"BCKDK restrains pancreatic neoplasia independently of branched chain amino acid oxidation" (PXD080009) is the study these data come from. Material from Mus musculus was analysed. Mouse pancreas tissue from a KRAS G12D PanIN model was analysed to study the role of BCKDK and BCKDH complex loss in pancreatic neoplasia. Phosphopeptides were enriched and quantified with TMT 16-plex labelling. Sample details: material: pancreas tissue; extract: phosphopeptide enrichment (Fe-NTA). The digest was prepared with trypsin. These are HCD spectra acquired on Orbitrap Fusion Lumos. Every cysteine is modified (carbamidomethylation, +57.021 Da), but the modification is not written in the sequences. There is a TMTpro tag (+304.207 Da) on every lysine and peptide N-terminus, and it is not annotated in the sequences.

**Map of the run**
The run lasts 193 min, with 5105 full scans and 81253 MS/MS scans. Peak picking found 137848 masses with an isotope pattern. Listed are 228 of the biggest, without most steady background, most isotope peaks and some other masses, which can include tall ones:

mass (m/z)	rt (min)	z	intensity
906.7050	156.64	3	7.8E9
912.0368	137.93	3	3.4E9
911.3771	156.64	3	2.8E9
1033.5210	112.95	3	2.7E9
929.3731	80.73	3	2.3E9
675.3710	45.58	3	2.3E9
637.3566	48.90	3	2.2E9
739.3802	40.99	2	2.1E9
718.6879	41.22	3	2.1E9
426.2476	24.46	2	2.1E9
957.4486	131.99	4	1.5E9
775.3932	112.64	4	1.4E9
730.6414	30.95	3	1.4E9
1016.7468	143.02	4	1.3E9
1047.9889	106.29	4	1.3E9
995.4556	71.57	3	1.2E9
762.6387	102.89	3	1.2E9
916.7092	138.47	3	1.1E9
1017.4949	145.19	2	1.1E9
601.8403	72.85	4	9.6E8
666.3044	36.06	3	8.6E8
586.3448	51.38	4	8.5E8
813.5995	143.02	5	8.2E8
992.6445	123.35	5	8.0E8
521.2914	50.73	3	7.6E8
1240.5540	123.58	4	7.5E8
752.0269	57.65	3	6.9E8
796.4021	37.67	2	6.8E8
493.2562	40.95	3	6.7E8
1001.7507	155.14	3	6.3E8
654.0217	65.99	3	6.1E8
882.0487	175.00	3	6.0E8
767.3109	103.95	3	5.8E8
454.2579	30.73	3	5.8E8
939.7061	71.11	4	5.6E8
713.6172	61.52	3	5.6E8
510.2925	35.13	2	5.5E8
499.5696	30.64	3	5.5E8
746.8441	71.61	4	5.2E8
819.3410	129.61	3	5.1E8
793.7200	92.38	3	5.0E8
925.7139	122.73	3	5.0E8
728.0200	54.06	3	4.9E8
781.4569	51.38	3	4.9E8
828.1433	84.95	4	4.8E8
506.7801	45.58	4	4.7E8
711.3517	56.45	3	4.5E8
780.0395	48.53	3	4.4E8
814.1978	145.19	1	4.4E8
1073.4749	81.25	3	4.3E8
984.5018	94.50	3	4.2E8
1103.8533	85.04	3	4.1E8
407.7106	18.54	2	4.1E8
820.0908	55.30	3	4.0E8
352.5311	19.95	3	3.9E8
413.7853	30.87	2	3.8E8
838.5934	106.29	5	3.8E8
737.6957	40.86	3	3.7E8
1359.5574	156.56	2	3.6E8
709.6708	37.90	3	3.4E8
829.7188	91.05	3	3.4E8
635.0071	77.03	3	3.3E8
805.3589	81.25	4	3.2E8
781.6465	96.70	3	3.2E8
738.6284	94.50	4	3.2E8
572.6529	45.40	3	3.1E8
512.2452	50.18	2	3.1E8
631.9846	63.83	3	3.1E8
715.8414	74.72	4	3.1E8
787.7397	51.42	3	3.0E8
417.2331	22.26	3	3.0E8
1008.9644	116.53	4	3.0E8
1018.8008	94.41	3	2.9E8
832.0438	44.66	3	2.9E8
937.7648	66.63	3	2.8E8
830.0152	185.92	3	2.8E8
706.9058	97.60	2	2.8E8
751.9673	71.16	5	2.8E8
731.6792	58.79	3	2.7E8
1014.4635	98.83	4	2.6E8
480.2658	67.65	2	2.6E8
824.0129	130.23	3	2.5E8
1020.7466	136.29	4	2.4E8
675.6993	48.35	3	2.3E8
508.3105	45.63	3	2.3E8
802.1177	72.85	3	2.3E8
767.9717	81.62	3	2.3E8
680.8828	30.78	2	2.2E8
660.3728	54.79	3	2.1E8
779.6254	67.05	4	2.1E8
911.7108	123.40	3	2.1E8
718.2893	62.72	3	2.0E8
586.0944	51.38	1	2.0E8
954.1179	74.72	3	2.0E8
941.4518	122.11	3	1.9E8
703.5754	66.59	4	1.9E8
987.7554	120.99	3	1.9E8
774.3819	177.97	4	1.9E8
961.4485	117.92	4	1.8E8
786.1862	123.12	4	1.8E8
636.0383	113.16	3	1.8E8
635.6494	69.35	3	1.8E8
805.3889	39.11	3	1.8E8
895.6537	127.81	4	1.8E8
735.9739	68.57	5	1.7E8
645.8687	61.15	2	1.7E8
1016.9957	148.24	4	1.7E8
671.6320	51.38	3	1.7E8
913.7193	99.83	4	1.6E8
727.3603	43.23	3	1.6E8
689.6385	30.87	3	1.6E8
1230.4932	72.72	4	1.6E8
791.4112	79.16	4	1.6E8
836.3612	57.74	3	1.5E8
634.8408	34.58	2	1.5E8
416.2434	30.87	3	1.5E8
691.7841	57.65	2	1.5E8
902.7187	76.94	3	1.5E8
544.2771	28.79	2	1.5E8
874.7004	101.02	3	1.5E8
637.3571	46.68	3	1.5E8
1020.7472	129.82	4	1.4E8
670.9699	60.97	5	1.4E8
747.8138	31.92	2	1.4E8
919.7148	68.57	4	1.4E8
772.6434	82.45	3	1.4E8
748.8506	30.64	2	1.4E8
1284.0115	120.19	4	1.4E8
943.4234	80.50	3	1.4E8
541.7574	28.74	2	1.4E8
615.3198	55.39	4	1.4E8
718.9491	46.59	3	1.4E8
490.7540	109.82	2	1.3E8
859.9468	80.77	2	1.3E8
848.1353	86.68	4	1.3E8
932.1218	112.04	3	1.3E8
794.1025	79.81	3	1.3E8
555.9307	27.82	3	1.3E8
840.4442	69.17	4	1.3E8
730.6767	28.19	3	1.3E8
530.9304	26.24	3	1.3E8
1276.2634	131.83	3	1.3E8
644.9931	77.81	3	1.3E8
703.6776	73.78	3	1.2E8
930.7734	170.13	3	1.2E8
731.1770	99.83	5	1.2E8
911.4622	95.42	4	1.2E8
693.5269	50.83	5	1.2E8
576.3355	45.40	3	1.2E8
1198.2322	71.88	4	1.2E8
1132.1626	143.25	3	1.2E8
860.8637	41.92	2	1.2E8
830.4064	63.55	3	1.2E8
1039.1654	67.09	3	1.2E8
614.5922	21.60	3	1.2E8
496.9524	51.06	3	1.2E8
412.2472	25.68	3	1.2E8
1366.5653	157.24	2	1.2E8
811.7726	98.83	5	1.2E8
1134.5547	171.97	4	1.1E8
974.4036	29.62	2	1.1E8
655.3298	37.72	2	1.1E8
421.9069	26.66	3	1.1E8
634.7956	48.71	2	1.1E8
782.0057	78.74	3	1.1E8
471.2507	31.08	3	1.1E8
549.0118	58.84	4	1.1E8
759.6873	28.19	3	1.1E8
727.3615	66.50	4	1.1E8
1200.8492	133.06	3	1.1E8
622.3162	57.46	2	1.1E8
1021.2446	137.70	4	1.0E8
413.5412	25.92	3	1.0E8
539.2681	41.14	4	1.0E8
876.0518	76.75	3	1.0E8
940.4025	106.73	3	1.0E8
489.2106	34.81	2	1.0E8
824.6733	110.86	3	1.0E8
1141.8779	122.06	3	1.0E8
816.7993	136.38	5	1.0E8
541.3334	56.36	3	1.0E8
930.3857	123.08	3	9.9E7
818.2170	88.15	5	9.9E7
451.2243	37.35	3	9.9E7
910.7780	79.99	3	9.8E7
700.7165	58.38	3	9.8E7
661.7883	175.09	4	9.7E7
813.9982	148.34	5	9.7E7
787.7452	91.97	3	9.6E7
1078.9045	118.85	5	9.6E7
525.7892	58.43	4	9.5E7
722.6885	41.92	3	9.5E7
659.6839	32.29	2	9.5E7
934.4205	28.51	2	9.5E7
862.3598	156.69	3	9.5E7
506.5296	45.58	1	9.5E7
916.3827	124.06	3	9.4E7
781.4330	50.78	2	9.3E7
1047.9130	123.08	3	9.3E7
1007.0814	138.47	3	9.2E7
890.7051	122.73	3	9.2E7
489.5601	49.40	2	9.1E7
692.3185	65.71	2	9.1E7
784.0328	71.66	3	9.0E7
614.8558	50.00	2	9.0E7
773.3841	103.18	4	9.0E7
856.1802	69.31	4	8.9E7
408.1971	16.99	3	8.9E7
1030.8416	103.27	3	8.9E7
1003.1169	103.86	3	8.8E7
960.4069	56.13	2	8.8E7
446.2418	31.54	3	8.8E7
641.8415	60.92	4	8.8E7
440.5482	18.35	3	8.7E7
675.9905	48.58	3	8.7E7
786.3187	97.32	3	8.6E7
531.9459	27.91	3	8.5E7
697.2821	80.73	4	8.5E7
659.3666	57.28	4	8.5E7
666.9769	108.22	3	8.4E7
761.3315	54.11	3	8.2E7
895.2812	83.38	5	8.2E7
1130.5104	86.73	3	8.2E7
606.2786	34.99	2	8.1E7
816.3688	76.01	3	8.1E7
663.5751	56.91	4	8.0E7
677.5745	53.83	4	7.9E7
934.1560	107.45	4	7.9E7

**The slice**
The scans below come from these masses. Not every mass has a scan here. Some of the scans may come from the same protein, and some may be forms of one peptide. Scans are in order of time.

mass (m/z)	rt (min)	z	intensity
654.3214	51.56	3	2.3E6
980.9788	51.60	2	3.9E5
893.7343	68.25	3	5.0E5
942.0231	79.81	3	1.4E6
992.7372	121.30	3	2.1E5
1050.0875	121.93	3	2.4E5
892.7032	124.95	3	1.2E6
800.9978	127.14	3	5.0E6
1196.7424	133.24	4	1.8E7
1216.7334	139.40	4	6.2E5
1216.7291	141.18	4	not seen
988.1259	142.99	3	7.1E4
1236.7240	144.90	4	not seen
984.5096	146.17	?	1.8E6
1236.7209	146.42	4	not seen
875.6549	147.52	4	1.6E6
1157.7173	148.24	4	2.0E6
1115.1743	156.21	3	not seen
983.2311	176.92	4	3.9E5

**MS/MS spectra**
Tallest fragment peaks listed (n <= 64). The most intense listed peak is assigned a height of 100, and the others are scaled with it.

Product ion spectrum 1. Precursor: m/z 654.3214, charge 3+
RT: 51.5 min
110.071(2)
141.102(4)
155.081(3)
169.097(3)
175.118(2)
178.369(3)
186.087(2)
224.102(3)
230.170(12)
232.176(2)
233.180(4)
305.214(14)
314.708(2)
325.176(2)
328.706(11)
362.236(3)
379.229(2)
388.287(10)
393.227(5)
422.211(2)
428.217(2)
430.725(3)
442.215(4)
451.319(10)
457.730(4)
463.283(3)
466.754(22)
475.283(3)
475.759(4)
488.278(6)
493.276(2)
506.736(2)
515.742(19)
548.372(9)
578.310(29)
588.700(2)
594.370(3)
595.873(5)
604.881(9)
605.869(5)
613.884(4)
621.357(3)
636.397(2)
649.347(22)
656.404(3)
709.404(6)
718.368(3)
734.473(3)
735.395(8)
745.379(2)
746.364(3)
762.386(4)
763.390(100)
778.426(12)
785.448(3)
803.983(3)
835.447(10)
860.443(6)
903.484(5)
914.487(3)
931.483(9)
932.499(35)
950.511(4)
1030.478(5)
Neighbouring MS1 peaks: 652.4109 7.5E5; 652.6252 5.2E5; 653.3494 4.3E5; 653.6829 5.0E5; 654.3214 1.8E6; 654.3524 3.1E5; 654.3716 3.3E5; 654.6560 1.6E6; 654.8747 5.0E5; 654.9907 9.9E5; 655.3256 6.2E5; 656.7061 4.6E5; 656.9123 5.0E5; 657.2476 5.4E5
Plausible peptides:
#1 GTDANPAPGS(+79.97)KEE (prob. 99%)
Source protein: Extracellular matrix protein 1 (Ecm1, Q61508)
Fragment assignments:
y3	709.404
y6	1030.478
y6(2+)	515.742
b1	362.236
b2	463.283
b3	578.310
b4	649.347
b5	763.390
b6	860.443
b7	931.483
y4-H3PO4	778.426
y5-H3PO4	835.447
y6-H3PO4	932.499
y6-H3PO4(2+)	466.754
y6-H2O(2+)	506.736
b5-H2O	745.379
b5-NH3	746.364
a5	735.395
a7	903.484
int PA-CO	141.102
int PG	155.081
int PA	169.097
int AN	186.087
tag ion	305.214

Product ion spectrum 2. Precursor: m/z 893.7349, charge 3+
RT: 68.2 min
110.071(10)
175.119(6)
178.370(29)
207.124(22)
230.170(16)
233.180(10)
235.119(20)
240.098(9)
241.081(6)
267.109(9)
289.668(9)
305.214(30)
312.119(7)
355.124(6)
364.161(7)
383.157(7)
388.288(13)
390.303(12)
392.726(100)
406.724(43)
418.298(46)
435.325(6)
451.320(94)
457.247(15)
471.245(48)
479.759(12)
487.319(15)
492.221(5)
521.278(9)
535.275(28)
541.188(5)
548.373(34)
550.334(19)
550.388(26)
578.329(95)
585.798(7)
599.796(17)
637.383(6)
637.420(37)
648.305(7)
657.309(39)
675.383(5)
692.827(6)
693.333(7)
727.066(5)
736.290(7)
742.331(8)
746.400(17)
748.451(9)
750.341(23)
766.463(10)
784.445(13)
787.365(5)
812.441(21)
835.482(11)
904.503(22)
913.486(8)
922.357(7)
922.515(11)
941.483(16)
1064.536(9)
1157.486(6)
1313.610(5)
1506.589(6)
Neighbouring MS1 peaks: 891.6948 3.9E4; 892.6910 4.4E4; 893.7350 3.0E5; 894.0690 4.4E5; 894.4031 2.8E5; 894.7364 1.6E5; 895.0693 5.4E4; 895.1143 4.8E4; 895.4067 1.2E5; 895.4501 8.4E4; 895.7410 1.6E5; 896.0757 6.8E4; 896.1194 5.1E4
Plausible peptides:
#1 LCPHEQEDADCSS(+79.97)ESVK (prob. 80%)
#2 LCPHEQEDADCS(+79.97)SESVK (prob. 15%)
The fragments leave the site open.
Source protein: Macrophage scavenger receptor types I and II (Msr1, P30204)
Fragment assignments under the best match:
y1	451.320
y2	550.388
y3	637.420
y4	766.463
b1	418.298
b2	578.329
b3	675.383
b4	812.441
b4(2+)	406.724
b5	941.483
b5(2+)	471.245
b6(2+)	535.275
b7(2+)	599.796
b8	1313.610
b8(2+)	657.309
b9(2+)	692.827
b10(2+)	750.341
y4-H2O	748.451
y5-H3PO4	835.482
y6-H3PO4	922.515
b8-H2O(2+)	648.305
a1	390.303
a2	550.334
a4	784.445
a5	913.486
int PH-CO	207.124
int PH	235.119
int HE	267.109
int PHE	364.161
int PHEQ	492.221
int PHEQED	736.290
immonium H	110.071
tag ion	305.214
b9(2+) iso1	693.333

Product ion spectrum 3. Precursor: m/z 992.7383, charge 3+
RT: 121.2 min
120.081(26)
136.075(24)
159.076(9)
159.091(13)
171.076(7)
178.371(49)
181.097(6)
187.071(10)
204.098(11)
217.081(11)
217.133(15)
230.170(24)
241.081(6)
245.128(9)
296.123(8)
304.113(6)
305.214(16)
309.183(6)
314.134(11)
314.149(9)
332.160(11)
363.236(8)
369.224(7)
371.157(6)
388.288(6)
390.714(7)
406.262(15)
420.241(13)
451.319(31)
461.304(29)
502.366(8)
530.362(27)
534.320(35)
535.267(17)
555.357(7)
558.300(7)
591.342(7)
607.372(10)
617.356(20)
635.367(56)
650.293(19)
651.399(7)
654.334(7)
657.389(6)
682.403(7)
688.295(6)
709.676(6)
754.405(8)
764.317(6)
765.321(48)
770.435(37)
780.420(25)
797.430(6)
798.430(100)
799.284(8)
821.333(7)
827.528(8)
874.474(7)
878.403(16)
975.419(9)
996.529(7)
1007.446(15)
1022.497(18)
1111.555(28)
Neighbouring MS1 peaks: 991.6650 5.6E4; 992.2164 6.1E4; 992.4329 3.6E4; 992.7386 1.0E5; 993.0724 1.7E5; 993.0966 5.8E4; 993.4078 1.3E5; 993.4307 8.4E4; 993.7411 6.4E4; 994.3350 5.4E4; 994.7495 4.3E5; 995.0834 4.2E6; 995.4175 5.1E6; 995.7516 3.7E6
Plausible peptides:
#1 TQTYPTDWSDDES(+79.97)NNPFSSTDAN (prob. 35%)
#2 TQTYPTDWS(+79.97)DDESNNPFSSTDAN (prob. 35%)
#3 TQTYPTDWSDDESNNPFSS(+79.97)TDAN (prob. 10%)
#4 TQTYPTDWSDDESNNPFS(+79.97)STDAN (prob. 5%)
The fragments leave the site open.
Source protein: Protein kinase C and casein kinase substrate in neurons protein 2 (Pacsin2, Q9WVE8)
Fragment assignments under the best match:
y2	204.098
b1	406.262
b2	534.320
b3	635.367
b4	798.430
b6	996.529
b7	1111.555
y2-NH3	187.071
y8-NH3	821.333
b3-H2O	617.356
b4-H2O	780.420
a3	607.372
a4	770.435
int PTD-H2O	296.123
int STD	304.113
int PTD	314.134
int PFS-H2O	314.149
int PFS	332.160
immonium F	120.081
immonium Y	136.075
immonium W	159.091
tag ion	305.214

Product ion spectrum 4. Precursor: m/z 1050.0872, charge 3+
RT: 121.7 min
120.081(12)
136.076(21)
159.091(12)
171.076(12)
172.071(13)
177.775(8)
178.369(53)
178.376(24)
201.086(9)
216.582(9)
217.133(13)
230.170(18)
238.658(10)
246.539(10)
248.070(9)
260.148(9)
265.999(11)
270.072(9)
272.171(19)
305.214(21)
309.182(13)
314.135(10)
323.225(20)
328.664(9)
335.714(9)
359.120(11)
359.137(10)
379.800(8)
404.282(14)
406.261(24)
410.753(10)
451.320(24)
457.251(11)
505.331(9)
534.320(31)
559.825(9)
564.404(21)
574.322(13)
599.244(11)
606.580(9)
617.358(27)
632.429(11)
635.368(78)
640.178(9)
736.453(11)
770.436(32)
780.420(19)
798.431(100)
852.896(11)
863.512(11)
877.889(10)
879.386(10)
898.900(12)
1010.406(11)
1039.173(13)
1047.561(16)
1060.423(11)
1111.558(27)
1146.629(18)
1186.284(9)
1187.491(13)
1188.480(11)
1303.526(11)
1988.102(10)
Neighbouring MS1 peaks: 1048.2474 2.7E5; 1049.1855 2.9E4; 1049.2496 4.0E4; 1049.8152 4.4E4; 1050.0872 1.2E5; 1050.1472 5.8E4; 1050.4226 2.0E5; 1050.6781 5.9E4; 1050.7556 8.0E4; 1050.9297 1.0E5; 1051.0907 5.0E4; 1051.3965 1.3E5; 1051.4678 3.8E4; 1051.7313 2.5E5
Plausible peptides:
#1 TQTYPTDWS(+79.97)DDESNNPFSSTDANGD (prob. 45%)
#2 TQTYPTDWSDDES(+79.97)NNPFSSTDANGD (prob. 40%)
The fragments leave the site open.
Source protein: Protein kinase C and casein kinase substrate in neurons protein 2 (Pacsin2, Q9WVE8)
Fragment assignments under the best match:
y10	1010.406
b1	406.261
b2	534.320
b3	635.368
b4	798.431
b7	1111.558
y4-NH3	359.120
b3-H2O	617.358
b4-H2O	780.420
a4	770.436
int PTD	314.135
immonium F	120.081
immonium Y	136.076
immonium W	159.091
tag ion	305.214

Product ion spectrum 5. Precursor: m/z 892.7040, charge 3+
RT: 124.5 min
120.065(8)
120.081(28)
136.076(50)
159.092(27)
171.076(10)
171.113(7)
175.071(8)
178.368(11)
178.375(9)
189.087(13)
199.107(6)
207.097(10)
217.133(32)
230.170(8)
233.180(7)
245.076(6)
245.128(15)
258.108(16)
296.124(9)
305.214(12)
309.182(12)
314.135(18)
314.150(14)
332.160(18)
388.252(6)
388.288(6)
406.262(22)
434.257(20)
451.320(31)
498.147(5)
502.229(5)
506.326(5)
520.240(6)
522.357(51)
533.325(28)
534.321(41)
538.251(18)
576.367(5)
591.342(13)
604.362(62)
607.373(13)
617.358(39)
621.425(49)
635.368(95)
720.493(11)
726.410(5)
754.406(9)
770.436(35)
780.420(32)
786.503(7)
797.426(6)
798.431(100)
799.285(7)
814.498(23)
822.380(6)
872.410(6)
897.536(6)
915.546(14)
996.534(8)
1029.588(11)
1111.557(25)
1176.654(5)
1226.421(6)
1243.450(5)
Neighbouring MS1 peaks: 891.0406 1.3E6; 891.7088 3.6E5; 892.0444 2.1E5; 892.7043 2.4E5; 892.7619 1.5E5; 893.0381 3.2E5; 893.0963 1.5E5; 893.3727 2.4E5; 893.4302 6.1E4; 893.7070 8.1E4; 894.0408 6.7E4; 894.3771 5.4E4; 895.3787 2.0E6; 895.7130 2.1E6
Plausible peptides:
#1 TQTYPTDWSDDES(+79.97)NNPFSST (prob. 50%)
#2 TQTYPTDWS(+79.97)DDESNNPFSST (prob. 40%)
The fragments leave the site open.
Source protein: Protein kinase C and casein kinase substrate in neurons protein 2 (Pacsin2, Q9WVE8)
Fragment assignments under the best match:
y1	120.065
y2	207.097
y5	538.251
b1	406.262
b2	534.321
b3	635.368
b4	798.431
b6	996.534
b7	1111.557
y2-H2O	189.087
y5-H2O	520.240
b3-H2O	617.358
b4-H2O	780.420
a2	506.326
a3	607.373
a4	770.436
int PT-CO	171.113
int SS	175.071
int PT	199.107
int PF-CO	217.133
int DE	245.076
int PF	245.128
int PTD-H2O	296.124
int PTD	314.135
int PFS-H2O	314.150
int PFS	332.160
immonium F	120.081
immonium Y	136.076
immonium W	159.092
tag ion	305.214

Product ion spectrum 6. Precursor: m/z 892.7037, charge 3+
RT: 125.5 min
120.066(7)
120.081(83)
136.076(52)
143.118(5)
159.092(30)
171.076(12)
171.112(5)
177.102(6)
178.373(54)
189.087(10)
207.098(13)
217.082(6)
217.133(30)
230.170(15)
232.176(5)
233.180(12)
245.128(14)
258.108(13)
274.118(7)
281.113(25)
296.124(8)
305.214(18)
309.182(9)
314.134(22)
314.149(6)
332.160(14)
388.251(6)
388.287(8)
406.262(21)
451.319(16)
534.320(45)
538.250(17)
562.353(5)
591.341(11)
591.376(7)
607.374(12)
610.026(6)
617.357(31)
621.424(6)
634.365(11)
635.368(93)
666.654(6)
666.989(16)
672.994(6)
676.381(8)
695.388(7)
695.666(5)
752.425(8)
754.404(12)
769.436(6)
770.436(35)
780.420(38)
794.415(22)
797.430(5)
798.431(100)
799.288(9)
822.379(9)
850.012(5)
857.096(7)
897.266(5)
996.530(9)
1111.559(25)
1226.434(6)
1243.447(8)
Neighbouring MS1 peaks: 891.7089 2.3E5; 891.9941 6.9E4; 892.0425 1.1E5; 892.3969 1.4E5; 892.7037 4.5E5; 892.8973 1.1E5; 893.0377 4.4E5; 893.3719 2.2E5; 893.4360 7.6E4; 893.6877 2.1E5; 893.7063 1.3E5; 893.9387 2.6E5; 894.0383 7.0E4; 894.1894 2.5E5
Plausible peptides:
#1 TQTYPTDWSDDES(+79.97)NNPFSST (prob. 50%)
#2 TQTYPTDWS(+79.97)DDESNNPFSST (prob. 40%)
The fragments leave the site open.
Source protein: Protein kinase C and casein kinase substrate in neurons protein 2 (Pacsin2, Q9WVE8)
Fragment assignments under the best match:
y1	120.066
y2	207.098
y5	538.250
b1	406.262
b2	534.320
b3	635.368
b4	798.431
b6	996.530
b7	1111.559
y2-H2O	189.087
b3-H2O	617.357
b4-H2O	780.420
a3	607.374
a4	770.436
int TD	217.082
int PF-CO	217.133
int PF	245.128
int WS	274.118
int PTD-H2O	296.124
int PTD	314.134
int PFS-H2O	314.149
int PFS	332.160
immonium F	120.081
immonium Y	136.076
immonium W	159.092
tag ion	305.214

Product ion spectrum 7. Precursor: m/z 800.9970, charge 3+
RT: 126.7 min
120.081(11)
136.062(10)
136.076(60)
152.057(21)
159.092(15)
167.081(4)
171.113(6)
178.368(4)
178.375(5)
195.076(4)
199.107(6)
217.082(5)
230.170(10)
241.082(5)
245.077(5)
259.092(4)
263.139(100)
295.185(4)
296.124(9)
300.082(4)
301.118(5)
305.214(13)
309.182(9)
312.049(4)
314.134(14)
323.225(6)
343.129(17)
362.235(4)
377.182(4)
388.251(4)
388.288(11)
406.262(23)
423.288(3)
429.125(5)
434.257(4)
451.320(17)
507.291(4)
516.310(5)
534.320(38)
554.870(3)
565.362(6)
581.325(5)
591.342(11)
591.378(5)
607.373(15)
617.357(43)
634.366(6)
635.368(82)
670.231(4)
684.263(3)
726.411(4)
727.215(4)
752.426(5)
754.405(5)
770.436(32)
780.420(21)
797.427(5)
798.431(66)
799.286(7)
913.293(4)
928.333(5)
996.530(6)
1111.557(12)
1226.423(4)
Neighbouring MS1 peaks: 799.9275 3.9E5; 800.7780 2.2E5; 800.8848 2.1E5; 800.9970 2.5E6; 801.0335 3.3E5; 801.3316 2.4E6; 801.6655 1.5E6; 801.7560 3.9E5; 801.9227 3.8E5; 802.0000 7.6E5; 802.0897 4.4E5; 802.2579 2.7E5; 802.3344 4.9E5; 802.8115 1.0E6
Plausible peptides:
#1 TQTYPTDWSDDES(+79.97)NNPF (prob. 55%)
#2 TQTYPTDWS(+79.97)DDESNNPF (prob. 40%)
The fragments leave the site open.
Source protein: Protein kinase C and casein kinase substrate in neurons protein 2 (Pacsin2, Q9WVE8)
Fragment assignments under the best match:
y2	263.139
y3	377.182
b1	406.262
b2	534.320
b3	635.368
b4	798.431
b6	996.530
b7	1111.557
b2-H2O	516.310
b3-H2O	617.357
b4-H2O	780.420
a3	607.373
a4	770.436
int PT-CO	171.113
int PT	199.107
int TD	217.082
int DE	245.077
int PTD-H2O	296.124
int PTD	314.134
immonium F	120.081
immonium Y	136.076
immonium W	159.092
tag ion	305.214

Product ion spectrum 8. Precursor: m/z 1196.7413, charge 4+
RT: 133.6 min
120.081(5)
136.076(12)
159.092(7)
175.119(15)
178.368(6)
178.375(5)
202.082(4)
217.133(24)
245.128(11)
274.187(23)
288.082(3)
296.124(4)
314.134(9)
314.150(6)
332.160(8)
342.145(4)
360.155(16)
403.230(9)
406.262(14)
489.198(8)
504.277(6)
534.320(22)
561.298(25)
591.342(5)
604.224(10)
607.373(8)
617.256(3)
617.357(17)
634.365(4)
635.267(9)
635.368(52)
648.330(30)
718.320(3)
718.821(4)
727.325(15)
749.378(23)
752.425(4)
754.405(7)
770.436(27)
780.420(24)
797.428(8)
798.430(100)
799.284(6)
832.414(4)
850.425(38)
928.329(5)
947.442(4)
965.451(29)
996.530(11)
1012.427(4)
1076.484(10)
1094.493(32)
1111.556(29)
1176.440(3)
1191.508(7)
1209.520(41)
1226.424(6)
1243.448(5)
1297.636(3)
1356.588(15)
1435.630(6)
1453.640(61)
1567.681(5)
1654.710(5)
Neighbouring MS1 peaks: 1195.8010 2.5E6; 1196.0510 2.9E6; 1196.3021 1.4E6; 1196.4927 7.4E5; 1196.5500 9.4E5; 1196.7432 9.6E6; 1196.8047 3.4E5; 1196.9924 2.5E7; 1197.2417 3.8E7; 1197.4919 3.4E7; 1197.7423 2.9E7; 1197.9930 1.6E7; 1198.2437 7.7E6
Plausible peptides:
#1 TQTYPTDWS(+79.97)DDESNNPFSSTDANGDSNPFDEDTTSGTEVR (prob. 25%)
#2 TQTYPTDWSDDESNNPFS(+79.97)STDANGDSNPFDEDTTSGTEVR (prob. 20%)
#3 TQTYPTDWSDDESNNPFSS(+79.97)TDANGDSNPFDEDTTSGTEVR (prob. 20%)
#4 TQTYPTDWSDDES(+79.97)NNPFSSTDANGDSNPFDEDTTSGTEVR (prob. 20%)
The fragments leave the site open.
Source protein: Protein kinase C and casein kinase substrate in neurons protein 2 (Pacsin2, Q9WVE8)
Fragment assignments under the best match:
y1	175.119
y2	274.187
y3	403.230
y4	504.277
y5	561.298
y6	648.330
y7	749.378
y8	850.425
y9	965.451
y10	1094.493
y11	1209.520
y12	1356.588
y13	1453.640
y13(2+)	727.325
y14	1567.681
y15	1654.710
b1	406.262
b2	534.320
b3	635.368
b4	798.430
b6	996.530
b7	1111.556
b8	1297.636
y8-H2O	832.414
y9-H2O	947.442
y10-H2O	1076.484
y11-H2O	1191.508
y13-H2O	1435.630
y13-H2O(2+)	718.320
b3-H2O	617.357
b4-H2O	780.420
a3	607.373
a4	770.436
int SN	202.082
int PF-CO	217.133
int PF	245.128
int PTD-H2O	296.124
int PTD	314.134
int PFS-H2O	314.150
int PFS	332.160
int PFD	360.155
int PFDE	489.198
int PFDED	604.224
int PFSSTD	635.267
immonium F	120.081
immonium Y	136.076
immonium W	159.092
y13-H2O(2+) iso1	718.821

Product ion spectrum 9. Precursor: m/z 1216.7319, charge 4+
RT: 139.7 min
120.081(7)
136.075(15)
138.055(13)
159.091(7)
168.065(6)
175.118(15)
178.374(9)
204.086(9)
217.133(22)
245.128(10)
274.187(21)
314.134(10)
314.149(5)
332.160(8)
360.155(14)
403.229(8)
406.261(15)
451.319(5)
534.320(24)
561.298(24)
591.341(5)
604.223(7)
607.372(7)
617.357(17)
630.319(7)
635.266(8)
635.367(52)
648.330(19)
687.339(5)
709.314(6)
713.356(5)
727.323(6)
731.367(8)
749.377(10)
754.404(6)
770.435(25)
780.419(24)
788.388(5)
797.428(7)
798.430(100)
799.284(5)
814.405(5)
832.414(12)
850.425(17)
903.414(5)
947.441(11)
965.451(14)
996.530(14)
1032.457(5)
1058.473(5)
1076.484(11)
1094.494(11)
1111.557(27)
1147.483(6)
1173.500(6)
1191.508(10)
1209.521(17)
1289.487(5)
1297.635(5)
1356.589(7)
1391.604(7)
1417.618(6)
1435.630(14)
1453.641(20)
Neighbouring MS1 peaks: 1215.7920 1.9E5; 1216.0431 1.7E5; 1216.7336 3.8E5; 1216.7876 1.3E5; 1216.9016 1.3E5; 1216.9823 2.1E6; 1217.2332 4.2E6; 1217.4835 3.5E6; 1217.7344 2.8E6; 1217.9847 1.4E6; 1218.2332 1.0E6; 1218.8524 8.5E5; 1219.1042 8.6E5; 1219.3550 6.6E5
Plausible peptides:
#1 TQTYPTDWS(+79.97)DDES(+79.97)NNPFSSTDANGDSNPFDEDTTSGTEVR (prob. 10%)
#2 TQTYPTDWS(+79.97)DDESNNPFS(+79.97)STDANGDSNPFDEDTTSGTEVR (prob. 10%)
#3 TQTYPTDWS(+79.97)DDESNNPFSS(+79.97)TDANGDSNPFDEDTTSGTEVR (prob. 10%)
#4 TQTYPTDWSDDES(+79.97)NNPFS(+79.97)STDANGDSNPFDEDTTSGTEVR (prob. 5%)
The fragments leave the site open.
Source protein: Protein kinase C and casein kinase substrate in neurons protein 2 (Pacsin2, Q9WVE8), if the peptide is right
Fragment assignments under the best match:
y1	175.118
y2	274.187
y3	403.229
y5	561.298
y6	648.330
y7	749.377
y8	850.425
y9	965.451
y10	1094.494
y11	1209.521
y12	1356.589
y13	1453.641
y13(2+)	727.323
b1	406.261
b2	534.320
b3	635.367
b4	798.430
b6	996.530
b7	1111.557
b8	1297.635
y6-H2O	630.319
y7-H2O	731.367
y8-H2O	832.414
y9-H2O	947.441
y10-H2O	1076.484
y11-H2O	1191.508
y13-H2O	1435.630
b3-H2O	617.357
b4-H2O	780.419
a3	607.372
a4	770.435
int PF-CO	217.133
int PF	245.128
int PTD	314.134
int PFS-H2O	314.149
int PFS	332.160
int PFD	360.155
int PFDED	604.223
int PFSSTD	635.266
immonium F	120.081
immonium Y	136.075
immonium W	159.091

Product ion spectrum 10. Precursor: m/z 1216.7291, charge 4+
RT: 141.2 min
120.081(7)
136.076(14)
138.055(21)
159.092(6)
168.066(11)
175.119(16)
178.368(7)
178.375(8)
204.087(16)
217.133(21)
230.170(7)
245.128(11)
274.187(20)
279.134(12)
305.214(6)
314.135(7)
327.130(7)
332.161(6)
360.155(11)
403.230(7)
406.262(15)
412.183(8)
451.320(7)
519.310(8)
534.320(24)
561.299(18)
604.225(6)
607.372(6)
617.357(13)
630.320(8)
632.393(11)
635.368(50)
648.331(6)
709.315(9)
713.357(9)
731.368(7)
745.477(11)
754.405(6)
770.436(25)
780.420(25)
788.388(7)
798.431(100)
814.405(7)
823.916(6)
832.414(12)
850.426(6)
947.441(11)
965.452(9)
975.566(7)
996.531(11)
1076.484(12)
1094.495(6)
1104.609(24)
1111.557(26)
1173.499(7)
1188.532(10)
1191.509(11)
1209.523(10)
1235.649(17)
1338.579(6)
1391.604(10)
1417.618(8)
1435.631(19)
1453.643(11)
Plausible peptides: unidentified

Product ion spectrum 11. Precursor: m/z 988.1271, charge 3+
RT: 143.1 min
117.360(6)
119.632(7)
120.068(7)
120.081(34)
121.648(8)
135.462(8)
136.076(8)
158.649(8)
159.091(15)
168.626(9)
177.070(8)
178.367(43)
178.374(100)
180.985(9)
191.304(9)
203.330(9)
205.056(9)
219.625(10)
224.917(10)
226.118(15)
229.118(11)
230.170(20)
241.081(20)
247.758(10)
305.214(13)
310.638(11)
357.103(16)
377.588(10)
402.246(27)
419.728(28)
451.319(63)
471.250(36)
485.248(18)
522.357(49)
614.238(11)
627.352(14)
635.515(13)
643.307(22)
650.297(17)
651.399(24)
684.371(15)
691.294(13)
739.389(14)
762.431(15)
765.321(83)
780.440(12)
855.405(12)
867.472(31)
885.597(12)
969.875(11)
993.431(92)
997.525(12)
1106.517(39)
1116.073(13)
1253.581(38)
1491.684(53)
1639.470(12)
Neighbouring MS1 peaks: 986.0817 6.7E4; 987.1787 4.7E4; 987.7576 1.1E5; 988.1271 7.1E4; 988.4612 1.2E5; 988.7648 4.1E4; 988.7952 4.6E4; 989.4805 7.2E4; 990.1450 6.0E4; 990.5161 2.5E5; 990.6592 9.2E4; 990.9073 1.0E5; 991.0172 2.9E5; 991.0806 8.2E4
Plausible peptides:
#1 ANHGPGMAMNWPQFEEWSADLNR (prob. 90%)
Source protein: Protein kinase C and casein kinase substrate in neurons protein 2 (Pacsin2, Q9WVE8)
Fragment assignments:
y3	402.246
y12	1491.684
b3	627.352
b4	684.371
b6(2+)	419.728
b7(2+)	485.248
b10(2+)	643.307
immonium F	120.081
immonium W	159.091
tag ion	305.214

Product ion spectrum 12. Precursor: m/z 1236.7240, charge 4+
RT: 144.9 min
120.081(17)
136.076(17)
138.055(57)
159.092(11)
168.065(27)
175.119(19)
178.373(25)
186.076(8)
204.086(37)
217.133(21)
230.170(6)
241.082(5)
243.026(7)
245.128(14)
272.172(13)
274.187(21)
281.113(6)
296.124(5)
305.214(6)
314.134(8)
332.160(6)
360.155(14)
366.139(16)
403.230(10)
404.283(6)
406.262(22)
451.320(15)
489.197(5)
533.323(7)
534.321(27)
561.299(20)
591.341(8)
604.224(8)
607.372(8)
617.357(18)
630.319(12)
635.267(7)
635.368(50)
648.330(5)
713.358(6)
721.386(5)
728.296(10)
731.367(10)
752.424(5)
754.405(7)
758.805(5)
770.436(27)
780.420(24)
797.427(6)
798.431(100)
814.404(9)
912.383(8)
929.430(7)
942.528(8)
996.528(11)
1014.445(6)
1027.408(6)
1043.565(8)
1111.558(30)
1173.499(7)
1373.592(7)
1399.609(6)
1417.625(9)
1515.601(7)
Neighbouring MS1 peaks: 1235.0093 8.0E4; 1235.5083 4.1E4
Plausible peptides:
#1 TQTYPTDWSDDES(+79.97)NNPFS(+79.97)STDANGDSNPFDEDTTS(+79.97)GTEVR (prob. 30%)
#2 TQTYPTDWS(+79.97)DDESNNPFS(+79.97)STDANGDSNPFDEDTTS(+79.97)GTEVR (prob. 25%)
#3 TQTYPTDWS(+79.97)DDES(+79.97)NNPFSSTDANGDSNPFDEDTTS(+79.97)GTEVR (prob. 25%)
The fragments leave the site open.
Source protein: Protein kinase C and casein kinase substrate in neurons protein 2 (Pacsin2, Q9WVE8)
Fragment assignments under the best match:
y1	175.119
y2	274.187
y3	403.230
y5	561.299
y6	728.296
b1	406.262
b2	534.321
b3	635.368
b4	798.431
b6	996.528
b7	1111.558
y6-H3PO4	630.319
y7-H3PO4	731.367
y8-H2O	912.383
y9-H2O	1027.408
y13-H2O	1515.601
b3-H2O	617.357
b4-H2O	780.420
a3	607.372
a4	770.436
int PF-CO	217.133
int PF	245.128
int PTD-H2O	296.124
int PTD	314.134
int PFD	360.155
int PFDE	489.197
int PFDED	604.224
immonium F	120.081
immonium Y	136.076
immonium W	159.092
tag ion	305.214

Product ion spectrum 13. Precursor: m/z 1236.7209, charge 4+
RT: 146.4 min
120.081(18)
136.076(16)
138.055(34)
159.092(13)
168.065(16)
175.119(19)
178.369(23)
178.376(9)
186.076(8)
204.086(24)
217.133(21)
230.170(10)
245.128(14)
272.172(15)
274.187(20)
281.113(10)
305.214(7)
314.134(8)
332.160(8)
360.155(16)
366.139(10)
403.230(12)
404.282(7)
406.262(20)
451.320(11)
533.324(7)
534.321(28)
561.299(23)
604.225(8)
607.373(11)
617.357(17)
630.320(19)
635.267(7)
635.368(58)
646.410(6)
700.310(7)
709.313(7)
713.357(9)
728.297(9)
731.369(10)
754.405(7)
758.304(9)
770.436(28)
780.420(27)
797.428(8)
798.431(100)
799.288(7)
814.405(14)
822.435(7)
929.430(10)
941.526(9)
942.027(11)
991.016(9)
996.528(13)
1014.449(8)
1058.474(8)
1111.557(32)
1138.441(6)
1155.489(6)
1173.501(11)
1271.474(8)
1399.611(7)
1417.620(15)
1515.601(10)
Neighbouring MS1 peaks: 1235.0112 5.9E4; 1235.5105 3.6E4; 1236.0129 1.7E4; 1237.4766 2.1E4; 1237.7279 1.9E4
Plausible peptides:
#1 TQTYPTDWS(+79.97)DDESNNPFSSTDANGDSNPFDEDT(+79.97)TS(+79.97)GTEVR (prob. 20%)
#2 TQTYPTDWSDDESNNPFSSTDANGDS(+79.97)NPFDEDT(+79.97)TS(+79.97)GTEVR (prob. 15%)
#3 TQTYPTDWSDDES(+79.97)NNPFSSTDANGDSNPFDEDT(+79.97)TS(+79.97)GTEVR (prob. 15%)
#4 TQTYPTDWSDDESNNPFS(+79.97)STDANGDSNPFDEDT(+79.97)TS(+79.97)GTEVR (prob. 15%)
The fragments leave the site open.
Source protein: Protein kinase C and casein kinase substrate in neurons protein 2 (Pacsin2, Q9WVE8), if the peptide is right
Fragment assignments under the best match:
y1	175.119
y2	274.187
y3	403.230
y5	561.299
y6	728.297
b1	406.262
b2	534.321
b3	635.368
b4	798.431
b6	996.528
b7	1111.557
y6-H3PO4	630.320
y7-H3PO4	731.369
y11-H3PO4	1271.474
y13-H3PO4	1515.601
y13-H3PO4(2+)	758.304
b3-H2O	617.357
b4-H2O	780.420
a3	607.373
a4	770.436
int PF-CO	217.133
int PF	245.128
int PTD	314.134
int PFS	332.160
int PFD	360.155
int PFDED	604.225
int PFSSTD	635.267
immonium F	120.081
immonium Y	136.076
immonium W	159.092
tag ion	305.214

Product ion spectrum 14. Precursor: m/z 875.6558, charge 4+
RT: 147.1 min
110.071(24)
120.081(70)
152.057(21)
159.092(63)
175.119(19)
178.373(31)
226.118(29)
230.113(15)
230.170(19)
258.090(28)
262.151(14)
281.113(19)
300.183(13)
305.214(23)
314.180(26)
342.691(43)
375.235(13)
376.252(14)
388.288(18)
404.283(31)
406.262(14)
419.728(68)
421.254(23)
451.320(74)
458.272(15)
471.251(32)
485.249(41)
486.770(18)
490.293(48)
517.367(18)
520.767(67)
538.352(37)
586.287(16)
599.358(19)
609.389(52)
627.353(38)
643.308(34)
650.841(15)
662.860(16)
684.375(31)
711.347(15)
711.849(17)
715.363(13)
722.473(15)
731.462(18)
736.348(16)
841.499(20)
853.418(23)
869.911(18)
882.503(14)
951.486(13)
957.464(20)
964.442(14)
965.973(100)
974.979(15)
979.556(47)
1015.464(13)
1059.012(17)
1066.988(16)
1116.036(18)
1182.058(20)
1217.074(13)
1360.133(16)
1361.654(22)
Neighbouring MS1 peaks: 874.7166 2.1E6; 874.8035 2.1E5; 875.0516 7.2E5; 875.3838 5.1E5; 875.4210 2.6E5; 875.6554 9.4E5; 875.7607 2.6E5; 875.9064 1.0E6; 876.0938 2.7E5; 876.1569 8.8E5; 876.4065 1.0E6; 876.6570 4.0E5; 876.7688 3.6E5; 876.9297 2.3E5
Compared with scan 11, this peptide measures about 537.23 Da heavier. Recurring here: that scan's b3, b4, b6(2+), b7(2+) and b10(2+).
Plausible peptides:
#1 ANHGPGMAMNWPQFEEWSADLNRT(+79.97)LSR (prob. 95%)
Source protein: Protein kinase C and casein kinase substrate in neurons protein 2 (Pacsin2, Q9WVE8)
Fragment assignments:
y1	175.119
y2	262.151
y3	375.235
b1	376.252
b2	490.293
b3	627.353
b3(2+)	314.180
b4	684.375
b4(2+)	342.691
b6(2+)	419.728
b7(2+)	485.249
b8(2+)	520.767
b9(2+)	586.287
b10(2+)	643.308
b11(2+)	736.348
y4-H3PO4	458.272
y7-H3PO4	841.499
y7-H3PO4(2+)	421.254
y11-H3PO4(2+)	650.841
y12-H3PO4(2+)	715.363
y14-H3PO4(2+)	853.418
y16-H3PO4(2+)	965.973
y17-H3PO4(2+)	1059.012
y18-H3PO4(2+)	1116.036
y20-H3PO4(2+)	1217.074
b7-H2O	951.486
a3	599.358
int PQ	226.118
immonium H	110.071
immonium F	120.081
immonium W	159.092
tag ion	305.214

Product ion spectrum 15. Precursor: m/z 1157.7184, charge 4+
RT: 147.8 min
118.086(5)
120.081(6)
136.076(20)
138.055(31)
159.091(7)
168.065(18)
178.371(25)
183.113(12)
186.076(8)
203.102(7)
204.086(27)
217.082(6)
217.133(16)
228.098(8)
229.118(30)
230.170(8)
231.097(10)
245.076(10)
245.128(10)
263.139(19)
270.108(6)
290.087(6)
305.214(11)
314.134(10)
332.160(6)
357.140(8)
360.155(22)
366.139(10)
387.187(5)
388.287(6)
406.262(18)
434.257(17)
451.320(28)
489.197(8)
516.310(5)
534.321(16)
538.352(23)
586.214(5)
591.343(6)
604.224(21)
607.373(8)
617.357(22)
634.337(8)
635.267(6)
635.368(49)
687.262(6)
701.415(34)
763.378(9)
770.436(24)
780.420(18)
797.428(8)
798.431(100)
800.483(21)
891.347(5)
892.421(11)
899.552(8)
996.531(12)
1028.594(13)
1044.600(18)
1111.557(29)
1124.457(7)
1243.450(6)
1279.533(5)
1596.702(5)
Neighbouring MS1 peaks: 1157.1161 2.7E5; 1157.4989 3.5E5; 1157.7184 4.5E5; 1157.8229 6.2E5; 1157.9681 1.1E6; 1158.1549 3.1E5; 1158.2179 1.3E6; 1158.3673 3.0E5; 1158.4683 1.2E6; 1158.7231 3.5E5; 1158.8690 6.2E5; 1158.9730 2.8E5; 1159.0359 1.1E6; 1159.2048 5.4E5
Plausible peptides:
#1 TQTYPTDWS(+79.97)DDESNNPFSSTDANGDSNPFDEDTTSGTEV (prob. 10%)
#2 TQTYPTDWSDDESNNPFSSTDANGDSNPFDEDT(+79.97)TSGTEV (prob. 5%)
#3 TQTYPTDWSDDESNNPFSSTDANGDSNPFDEDTTS(+79.97)GTEV (prob. 5%)
#4 TQTYPTDWSDDESNNPFSSTDANGDSNPFDEDTTSGT(+79.97)EV (prob. 5%)
The fragments leave the site open.
Source protein: Protein kinase C and casein kinase substrate in neurons protein 2 (Pacsin2, Q9WVE8), if the peptide is right
Fragment assignments under the best match:
y1	118.086
b1	406.262
b2	534.321
b3	635.368
b4	798.431
b6	996.531
b7	1111.557
y2-H2O	229.118
y4-H2O	387.187
y12-H2O	1279.533
b2-H2O	516.310
b3-H2O	617.357
b4-H2O	780.420
b11-H3PO4	1596.702
a3	607.373
a4	770.436
int PTD	314.134
int PFS	332.160
int PFD	360.155
int PFDE	489.197
int PFDED	604.224
int PFSSTD	635.267
immonium F	120.081
immonium Y	136.076
immonium W	159.091
tag ion	305.214

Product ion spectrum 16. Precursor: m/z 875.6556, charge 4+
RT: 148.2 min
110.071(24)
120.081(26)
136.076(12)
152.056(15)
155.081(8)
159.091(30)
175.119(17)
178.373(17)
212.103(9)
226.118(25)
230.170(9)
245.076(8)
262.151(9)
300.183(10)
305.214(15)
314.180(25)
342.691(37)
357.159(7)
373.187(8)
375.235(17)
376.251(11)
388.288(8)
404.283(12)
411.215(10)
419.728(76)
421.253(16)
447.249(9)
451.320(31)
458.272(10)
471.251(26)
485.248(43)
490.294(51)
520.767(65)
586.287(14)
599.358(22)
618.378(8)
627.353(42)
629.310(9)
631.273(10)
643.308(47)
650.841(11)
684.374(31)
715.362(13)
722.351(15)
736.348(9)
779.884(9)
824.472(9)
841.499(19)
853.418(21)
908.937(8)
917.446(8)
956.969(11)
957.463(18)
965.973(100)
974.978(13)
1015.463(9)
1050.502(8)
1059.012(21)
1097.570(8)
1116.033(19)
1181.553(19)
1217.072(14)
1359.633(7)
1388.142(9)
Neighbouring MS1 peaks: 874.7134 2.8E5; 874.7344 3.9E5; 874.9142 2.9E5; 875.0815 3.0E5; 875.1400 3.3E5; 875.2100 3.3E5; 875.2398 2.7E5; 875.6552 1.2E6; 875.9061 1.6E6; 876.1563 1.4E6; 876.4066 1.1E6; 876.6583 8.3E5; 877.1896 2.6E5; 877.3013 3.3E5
The same precursor as scan 14. Recurring here: scan 14's b7(2+), b8(2+), b9(2+), b10(2+), b11(2+), y1, y2 and y3.
Plausible peptides:
#1 ANHGPGMAMNWPQFEEWSADLNRT(+79.97)LSR (prob. 95%)
Source protein: Protein kinase C and casein kinase substrate in neurons protein 2 (Pacsin2, Q9WVE8)
Fragment assignments:
y1	175.119
y2	262.151
y3	375.235
b1	376.251
b2	490.294
b3	627.353
b3(2+)	314.180
b4	684.374
b4(2+)	342.691
b6(2+)	419.728
b7(2+)	485.248
b8(2+)	520.767
b9(2+)	586.287
b10(2+)	643.308
b11(2+)	736.348
y4-H3PO4	458.272
y7-H3PO4	841.499
y7-H3PO4(2+)	421.253
y11-H3PO4(2+)	650.841
y12-H3PO4(2+)	715.362
y13-H3PO4(2+)	779.884
y14-H3PO4(2+)	853.418
y15-H3PO4(2+)	917.446
y16-H3PO4(2+)	965.973
y17-H3PO4(2+)	1059.012
y18-H3PO4(2+)	1116.033
y19-H3PO4(2+)	1181.553
y20-H3PO4(2+)	1217.072
y23-H3PO4(2+)	1359.633
y24-H3PO4(2+)	1388.142
b6-NH3(2+)	411.215
a3	599.358
int GP	155.081
int GPG	212.103
int PQ	226.118
int PGMA	357.159
int PQF	373.187
int PQFEE	631.273
immonium H	110.071
immonium F	120.081
immonium W	159.091
tag ion	305.214

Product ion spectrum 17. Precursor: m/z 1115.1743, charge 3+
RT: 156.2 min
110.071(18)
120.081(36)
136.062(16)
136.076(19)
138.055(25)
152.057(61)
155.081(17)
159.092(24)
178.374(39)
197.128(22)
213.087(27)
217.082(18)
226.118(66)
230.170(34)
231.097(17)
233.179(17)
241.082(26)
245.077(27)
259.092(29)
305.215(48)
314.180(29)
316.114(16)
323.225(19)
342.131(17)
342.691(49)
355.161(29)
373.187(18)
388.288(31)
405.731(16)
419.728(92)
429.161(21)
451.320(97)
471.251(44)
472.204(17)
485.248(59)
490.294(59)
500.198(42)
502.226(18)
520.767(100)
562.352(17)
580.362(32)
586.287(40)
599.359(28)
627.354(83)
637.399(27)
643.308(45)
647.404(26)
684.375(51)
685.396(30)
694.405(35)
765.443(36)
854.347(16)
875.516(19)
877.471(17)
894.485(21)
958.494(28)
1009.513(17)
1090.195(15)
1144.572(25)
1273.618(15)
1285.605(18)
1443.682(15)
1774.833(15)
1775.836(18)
Relative to scan 16, the neutral mass is about 156.09 Da lighter. Shared peaks include that scan's b3(2+), b4, b4(2+), b6(2+), b7(2+), b8(2+), b9(2+) and b10(2+).
Plausible peptides:
#1 ANHGPGMAMNWPQFEEWSADLNRT(+79.97)LS (prob. 85%)
#2 ANHGPGMAMNWPQFEEWS(+79.97)ADLNRTLS (prob. 10%)
The fragments leave the site open.
Source protein: Protein kinase C and casein kinase substrate in neurons protein 2 (Pacsin2, Q9WVE8)
Fragment assignments under the best match:
b2	490.294
b3	627.354
b3(2+)	314.180
b4	684.375
b4(2+)	342.691
b6(2+)	419.728
b7(2+)	485.248
b8(2+)	520.767
b9(2+)	586.287
b10	1285.605
b10(2+)	643.308
y6-H3PO4	685.396
y9-H3PO4	958.494
y10-H3PO4	1144.572
y11-H3PO4	1273.618
y15-H3PO4	1774.833
a3	599.359
int GP	155.081
int PQ	226.118
int EE-CO	231.097
int EE-H2O	241.082
int EE	259.092
int PQF	373.187
int PQFE	502.226
immonium H	110.071
immonium F	120.081
immonium W	159.092
tag ion	305.215
y15-H3PO4 iso1	1775.836

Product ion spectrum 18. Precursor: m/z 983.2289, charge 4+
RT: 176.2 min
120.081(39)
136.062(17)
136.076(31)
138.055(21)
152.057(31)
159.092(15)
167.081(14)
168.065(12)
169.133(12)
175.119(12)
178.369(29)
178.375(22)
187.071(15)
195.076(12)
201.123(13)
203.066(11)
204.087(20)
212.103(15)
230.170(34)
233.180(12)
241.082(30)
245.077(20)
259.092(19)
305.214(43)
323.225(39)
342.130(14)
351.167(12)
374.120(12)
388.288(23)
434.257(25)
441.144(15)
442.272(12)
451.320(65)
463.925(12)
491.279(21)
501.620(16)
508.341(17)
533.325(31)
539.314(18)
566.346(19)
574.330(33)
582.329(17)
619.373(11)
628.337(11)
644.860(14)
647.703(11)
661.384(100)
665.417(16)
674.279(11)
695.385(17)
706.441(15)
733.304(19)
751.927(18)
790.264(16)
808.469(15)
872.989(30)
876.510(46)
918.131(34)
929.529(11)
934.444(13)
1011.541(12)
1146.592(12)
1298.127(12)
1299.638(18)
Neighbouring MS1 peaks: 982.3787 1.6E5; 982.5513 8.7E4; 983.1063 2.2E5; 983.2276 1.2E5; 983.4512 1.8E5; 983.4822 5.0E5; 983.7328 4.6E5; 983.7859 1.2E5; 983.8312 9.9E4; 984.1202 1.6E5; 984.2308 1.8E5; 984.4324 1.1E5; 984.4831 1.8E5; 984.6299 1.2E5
Plausible peptides:
#1 EVQPPSS(+79.97)PEDIPVYEEDWPTFLNPNVDK (prob. 45%)
#2 EVQPPSSPEDIPVY(+79.97)EEDWPTFLNPNVDK (prob. 20%)
#3 EVQPPS(+79.97)SPEDIPVYEEDWPTFLNPNVDK (prob. 20%)
The fragments leave the site open.
Source protein: Extracellular matrix protein 1 (Ecm1, Q61508)
Fragment assignments under the best match:
y1	451.320
y2	566.346
y3	665.417
y5	876.510
b1	434.257
b2	533.325
b3	661.384
b7-H3PO4	1011.541
int PED	342.130
int EED	374.120
int PVYEED	733.304
immonium F	120.081
immonium Y	136.076
immonium W	159.092
tag ion	305.214

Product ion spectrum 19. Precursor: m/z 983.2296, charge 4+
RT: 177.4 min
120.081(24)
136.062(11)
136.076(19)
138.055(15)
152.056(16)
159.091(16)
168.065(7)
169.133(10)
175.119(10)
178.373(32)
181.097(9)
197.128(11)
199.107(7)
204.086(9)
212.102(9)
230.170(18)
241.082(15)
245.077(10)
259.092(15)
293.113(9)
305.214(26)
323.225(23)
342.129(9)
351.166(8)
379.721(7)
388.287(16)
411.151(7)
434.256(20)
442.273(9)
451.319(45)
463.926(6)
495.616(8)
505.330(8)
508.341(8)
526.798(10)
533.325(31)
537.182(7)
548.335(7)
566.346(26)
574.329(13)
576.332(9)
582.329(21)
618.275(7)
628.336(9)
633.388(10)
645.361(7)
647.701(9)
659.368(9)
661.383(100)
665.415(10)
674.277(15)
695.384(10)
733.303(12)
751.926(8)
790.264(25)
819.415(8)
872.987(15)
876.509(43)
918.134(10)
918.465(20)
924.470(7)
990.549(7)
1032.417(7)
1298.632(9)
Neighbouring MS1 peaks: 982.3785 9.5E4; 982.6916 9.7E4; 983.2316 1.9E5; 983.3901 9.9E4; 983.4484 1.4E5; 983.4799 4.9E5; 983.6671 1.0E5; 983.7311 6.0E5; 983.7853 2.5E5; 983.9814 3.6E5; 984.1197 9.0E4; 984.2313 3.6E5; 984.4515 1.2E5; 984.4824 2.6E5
Plausible peptides:
#1 EVQPPSS(+79.97)PEDIPVYEEDWPTFLNPNVDK (prob. 60%)
#2 EVQPPS(+79.97)SPEDIPVYEEDWPTFLNPNVDK (prob. 20%)
#3 EVQPPSSPEDIPVY(+79.97)EEDWPTFLNPNVDK (prob. 10%)
The fragments leave the site open.
Source protein: Extracellular matrix protein 1 (Ecm1, Q61508)
Fragment assignments under the best match:
y1	451.319
y2	566.346
y3	665.415
y5	876.509
y6	990.549
b1	434.256
b2	533.325
b3	661.383
y2-H2O	548.335
a2	505.330
a3	633.388
int PED	342.129
int YEED	537.182
int PVYEE	618.275
int PVYEED	733.303
immonium F	120.081
immonium Y	136.076
immonium W	159.091
tag ion	305.214

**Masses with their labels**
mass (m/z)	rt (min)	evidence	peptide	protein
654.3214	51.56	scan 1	GTDANPAPGS(+79.97)KEE	Ecm1
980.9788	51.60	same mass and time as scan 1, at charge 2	GTDANPAPGS(+79.97)KEE	Ecm1
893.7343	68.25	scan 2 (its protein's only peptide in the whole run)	LCPHEQEDADCSS(+79.97)ESVK (site uncertain)	Msr1 (rests on one peptide)
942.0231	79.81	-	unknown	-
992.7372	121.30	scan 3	TQTYPTDWSDDES(+79.97)NNPFSSTDAN (site uncertain)	Pacsin2
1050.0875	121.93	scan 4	TQTYPTDWS(+79.97)DDESNNPFSSTDANGD (site uncertain)	Pacsin2
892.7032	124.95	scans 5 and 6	TQTYPTDWSDDES(+79.97)NNPFSST (site uncertain)	Pacsin2
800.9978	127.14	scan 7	TQTYPTDWSDDES(+79.97)NNPF (site uncertain)	Pacsin2
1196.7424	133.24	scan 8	TQTYPTDWS(+79.97)DDESNNPFSSTDANGDSNPFDEDTTSGTEVR (site uncertain)	Pacsin2
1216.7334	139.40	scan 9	TQTYPTDWS(+79.97)DDES(+79.97)NNPFSSTDANGDSNPFDEDTTSGTEVR (only a guess)	Pacsin2, if the peptide is right
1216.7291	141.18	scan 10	unknown	-
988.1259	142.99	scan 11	ANHGPGMAMNWPQFEEWSADLNR	Pacsin2
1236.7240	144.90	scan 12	TQTYPTDWSDDES(+79.97)NNPFS(+79.97)STDANGDSNPFDEDTTS(+79.97)GTEVR (site uncertain)	Pacsin2
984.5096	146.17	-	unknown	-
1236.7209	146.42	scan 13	TQTYPTDWS(+79.97)DDESNNPFSSTDANGDSNPFDEDT(+79.97)TS(+79.97)GTEVR (only a guess)	Pacsin2, if the peptide is right
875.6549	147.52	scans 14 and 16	ANHGPGMAMNWPQFEEWSADLNRT(+79.97)LSR	Pacsin2
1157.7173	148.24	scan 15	TQTYPTDWS(+79.97)DDESNNPFSSTDANGDSNPFDEDTTSGTEV (only a guess)	Pacsin2, if the peptide is right
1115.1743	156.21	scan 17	ANHGPGMAMNWPQFEEWSADLNRT(+79.97)LS (site uncertain)	Pacsin2
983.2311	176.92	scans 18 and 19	EVQPPSS(+79.97)PEDIPVYEEDWPTFLNPNVDK (site uncertain)	Ecm1

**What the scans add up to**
- Scans 1, 18 and 19: 2 peptides of Extracellular matrix protein 1 (Ecm1, Q61508). These scans cover residues 79-106 and 547-559 of its 559 residues.
- Scans 3, 4, 5, 6, 7, 8, 11, 12, 14, 16 and 17: 8 peptides of Protein kinase C and casein kinase substrate in neurons protein 2 (Pacsin2, Q9WVE8). These scans cover residues 288-314 and 391-430 of its 486 residues. Scans 9, 13 and 15 may belong here too.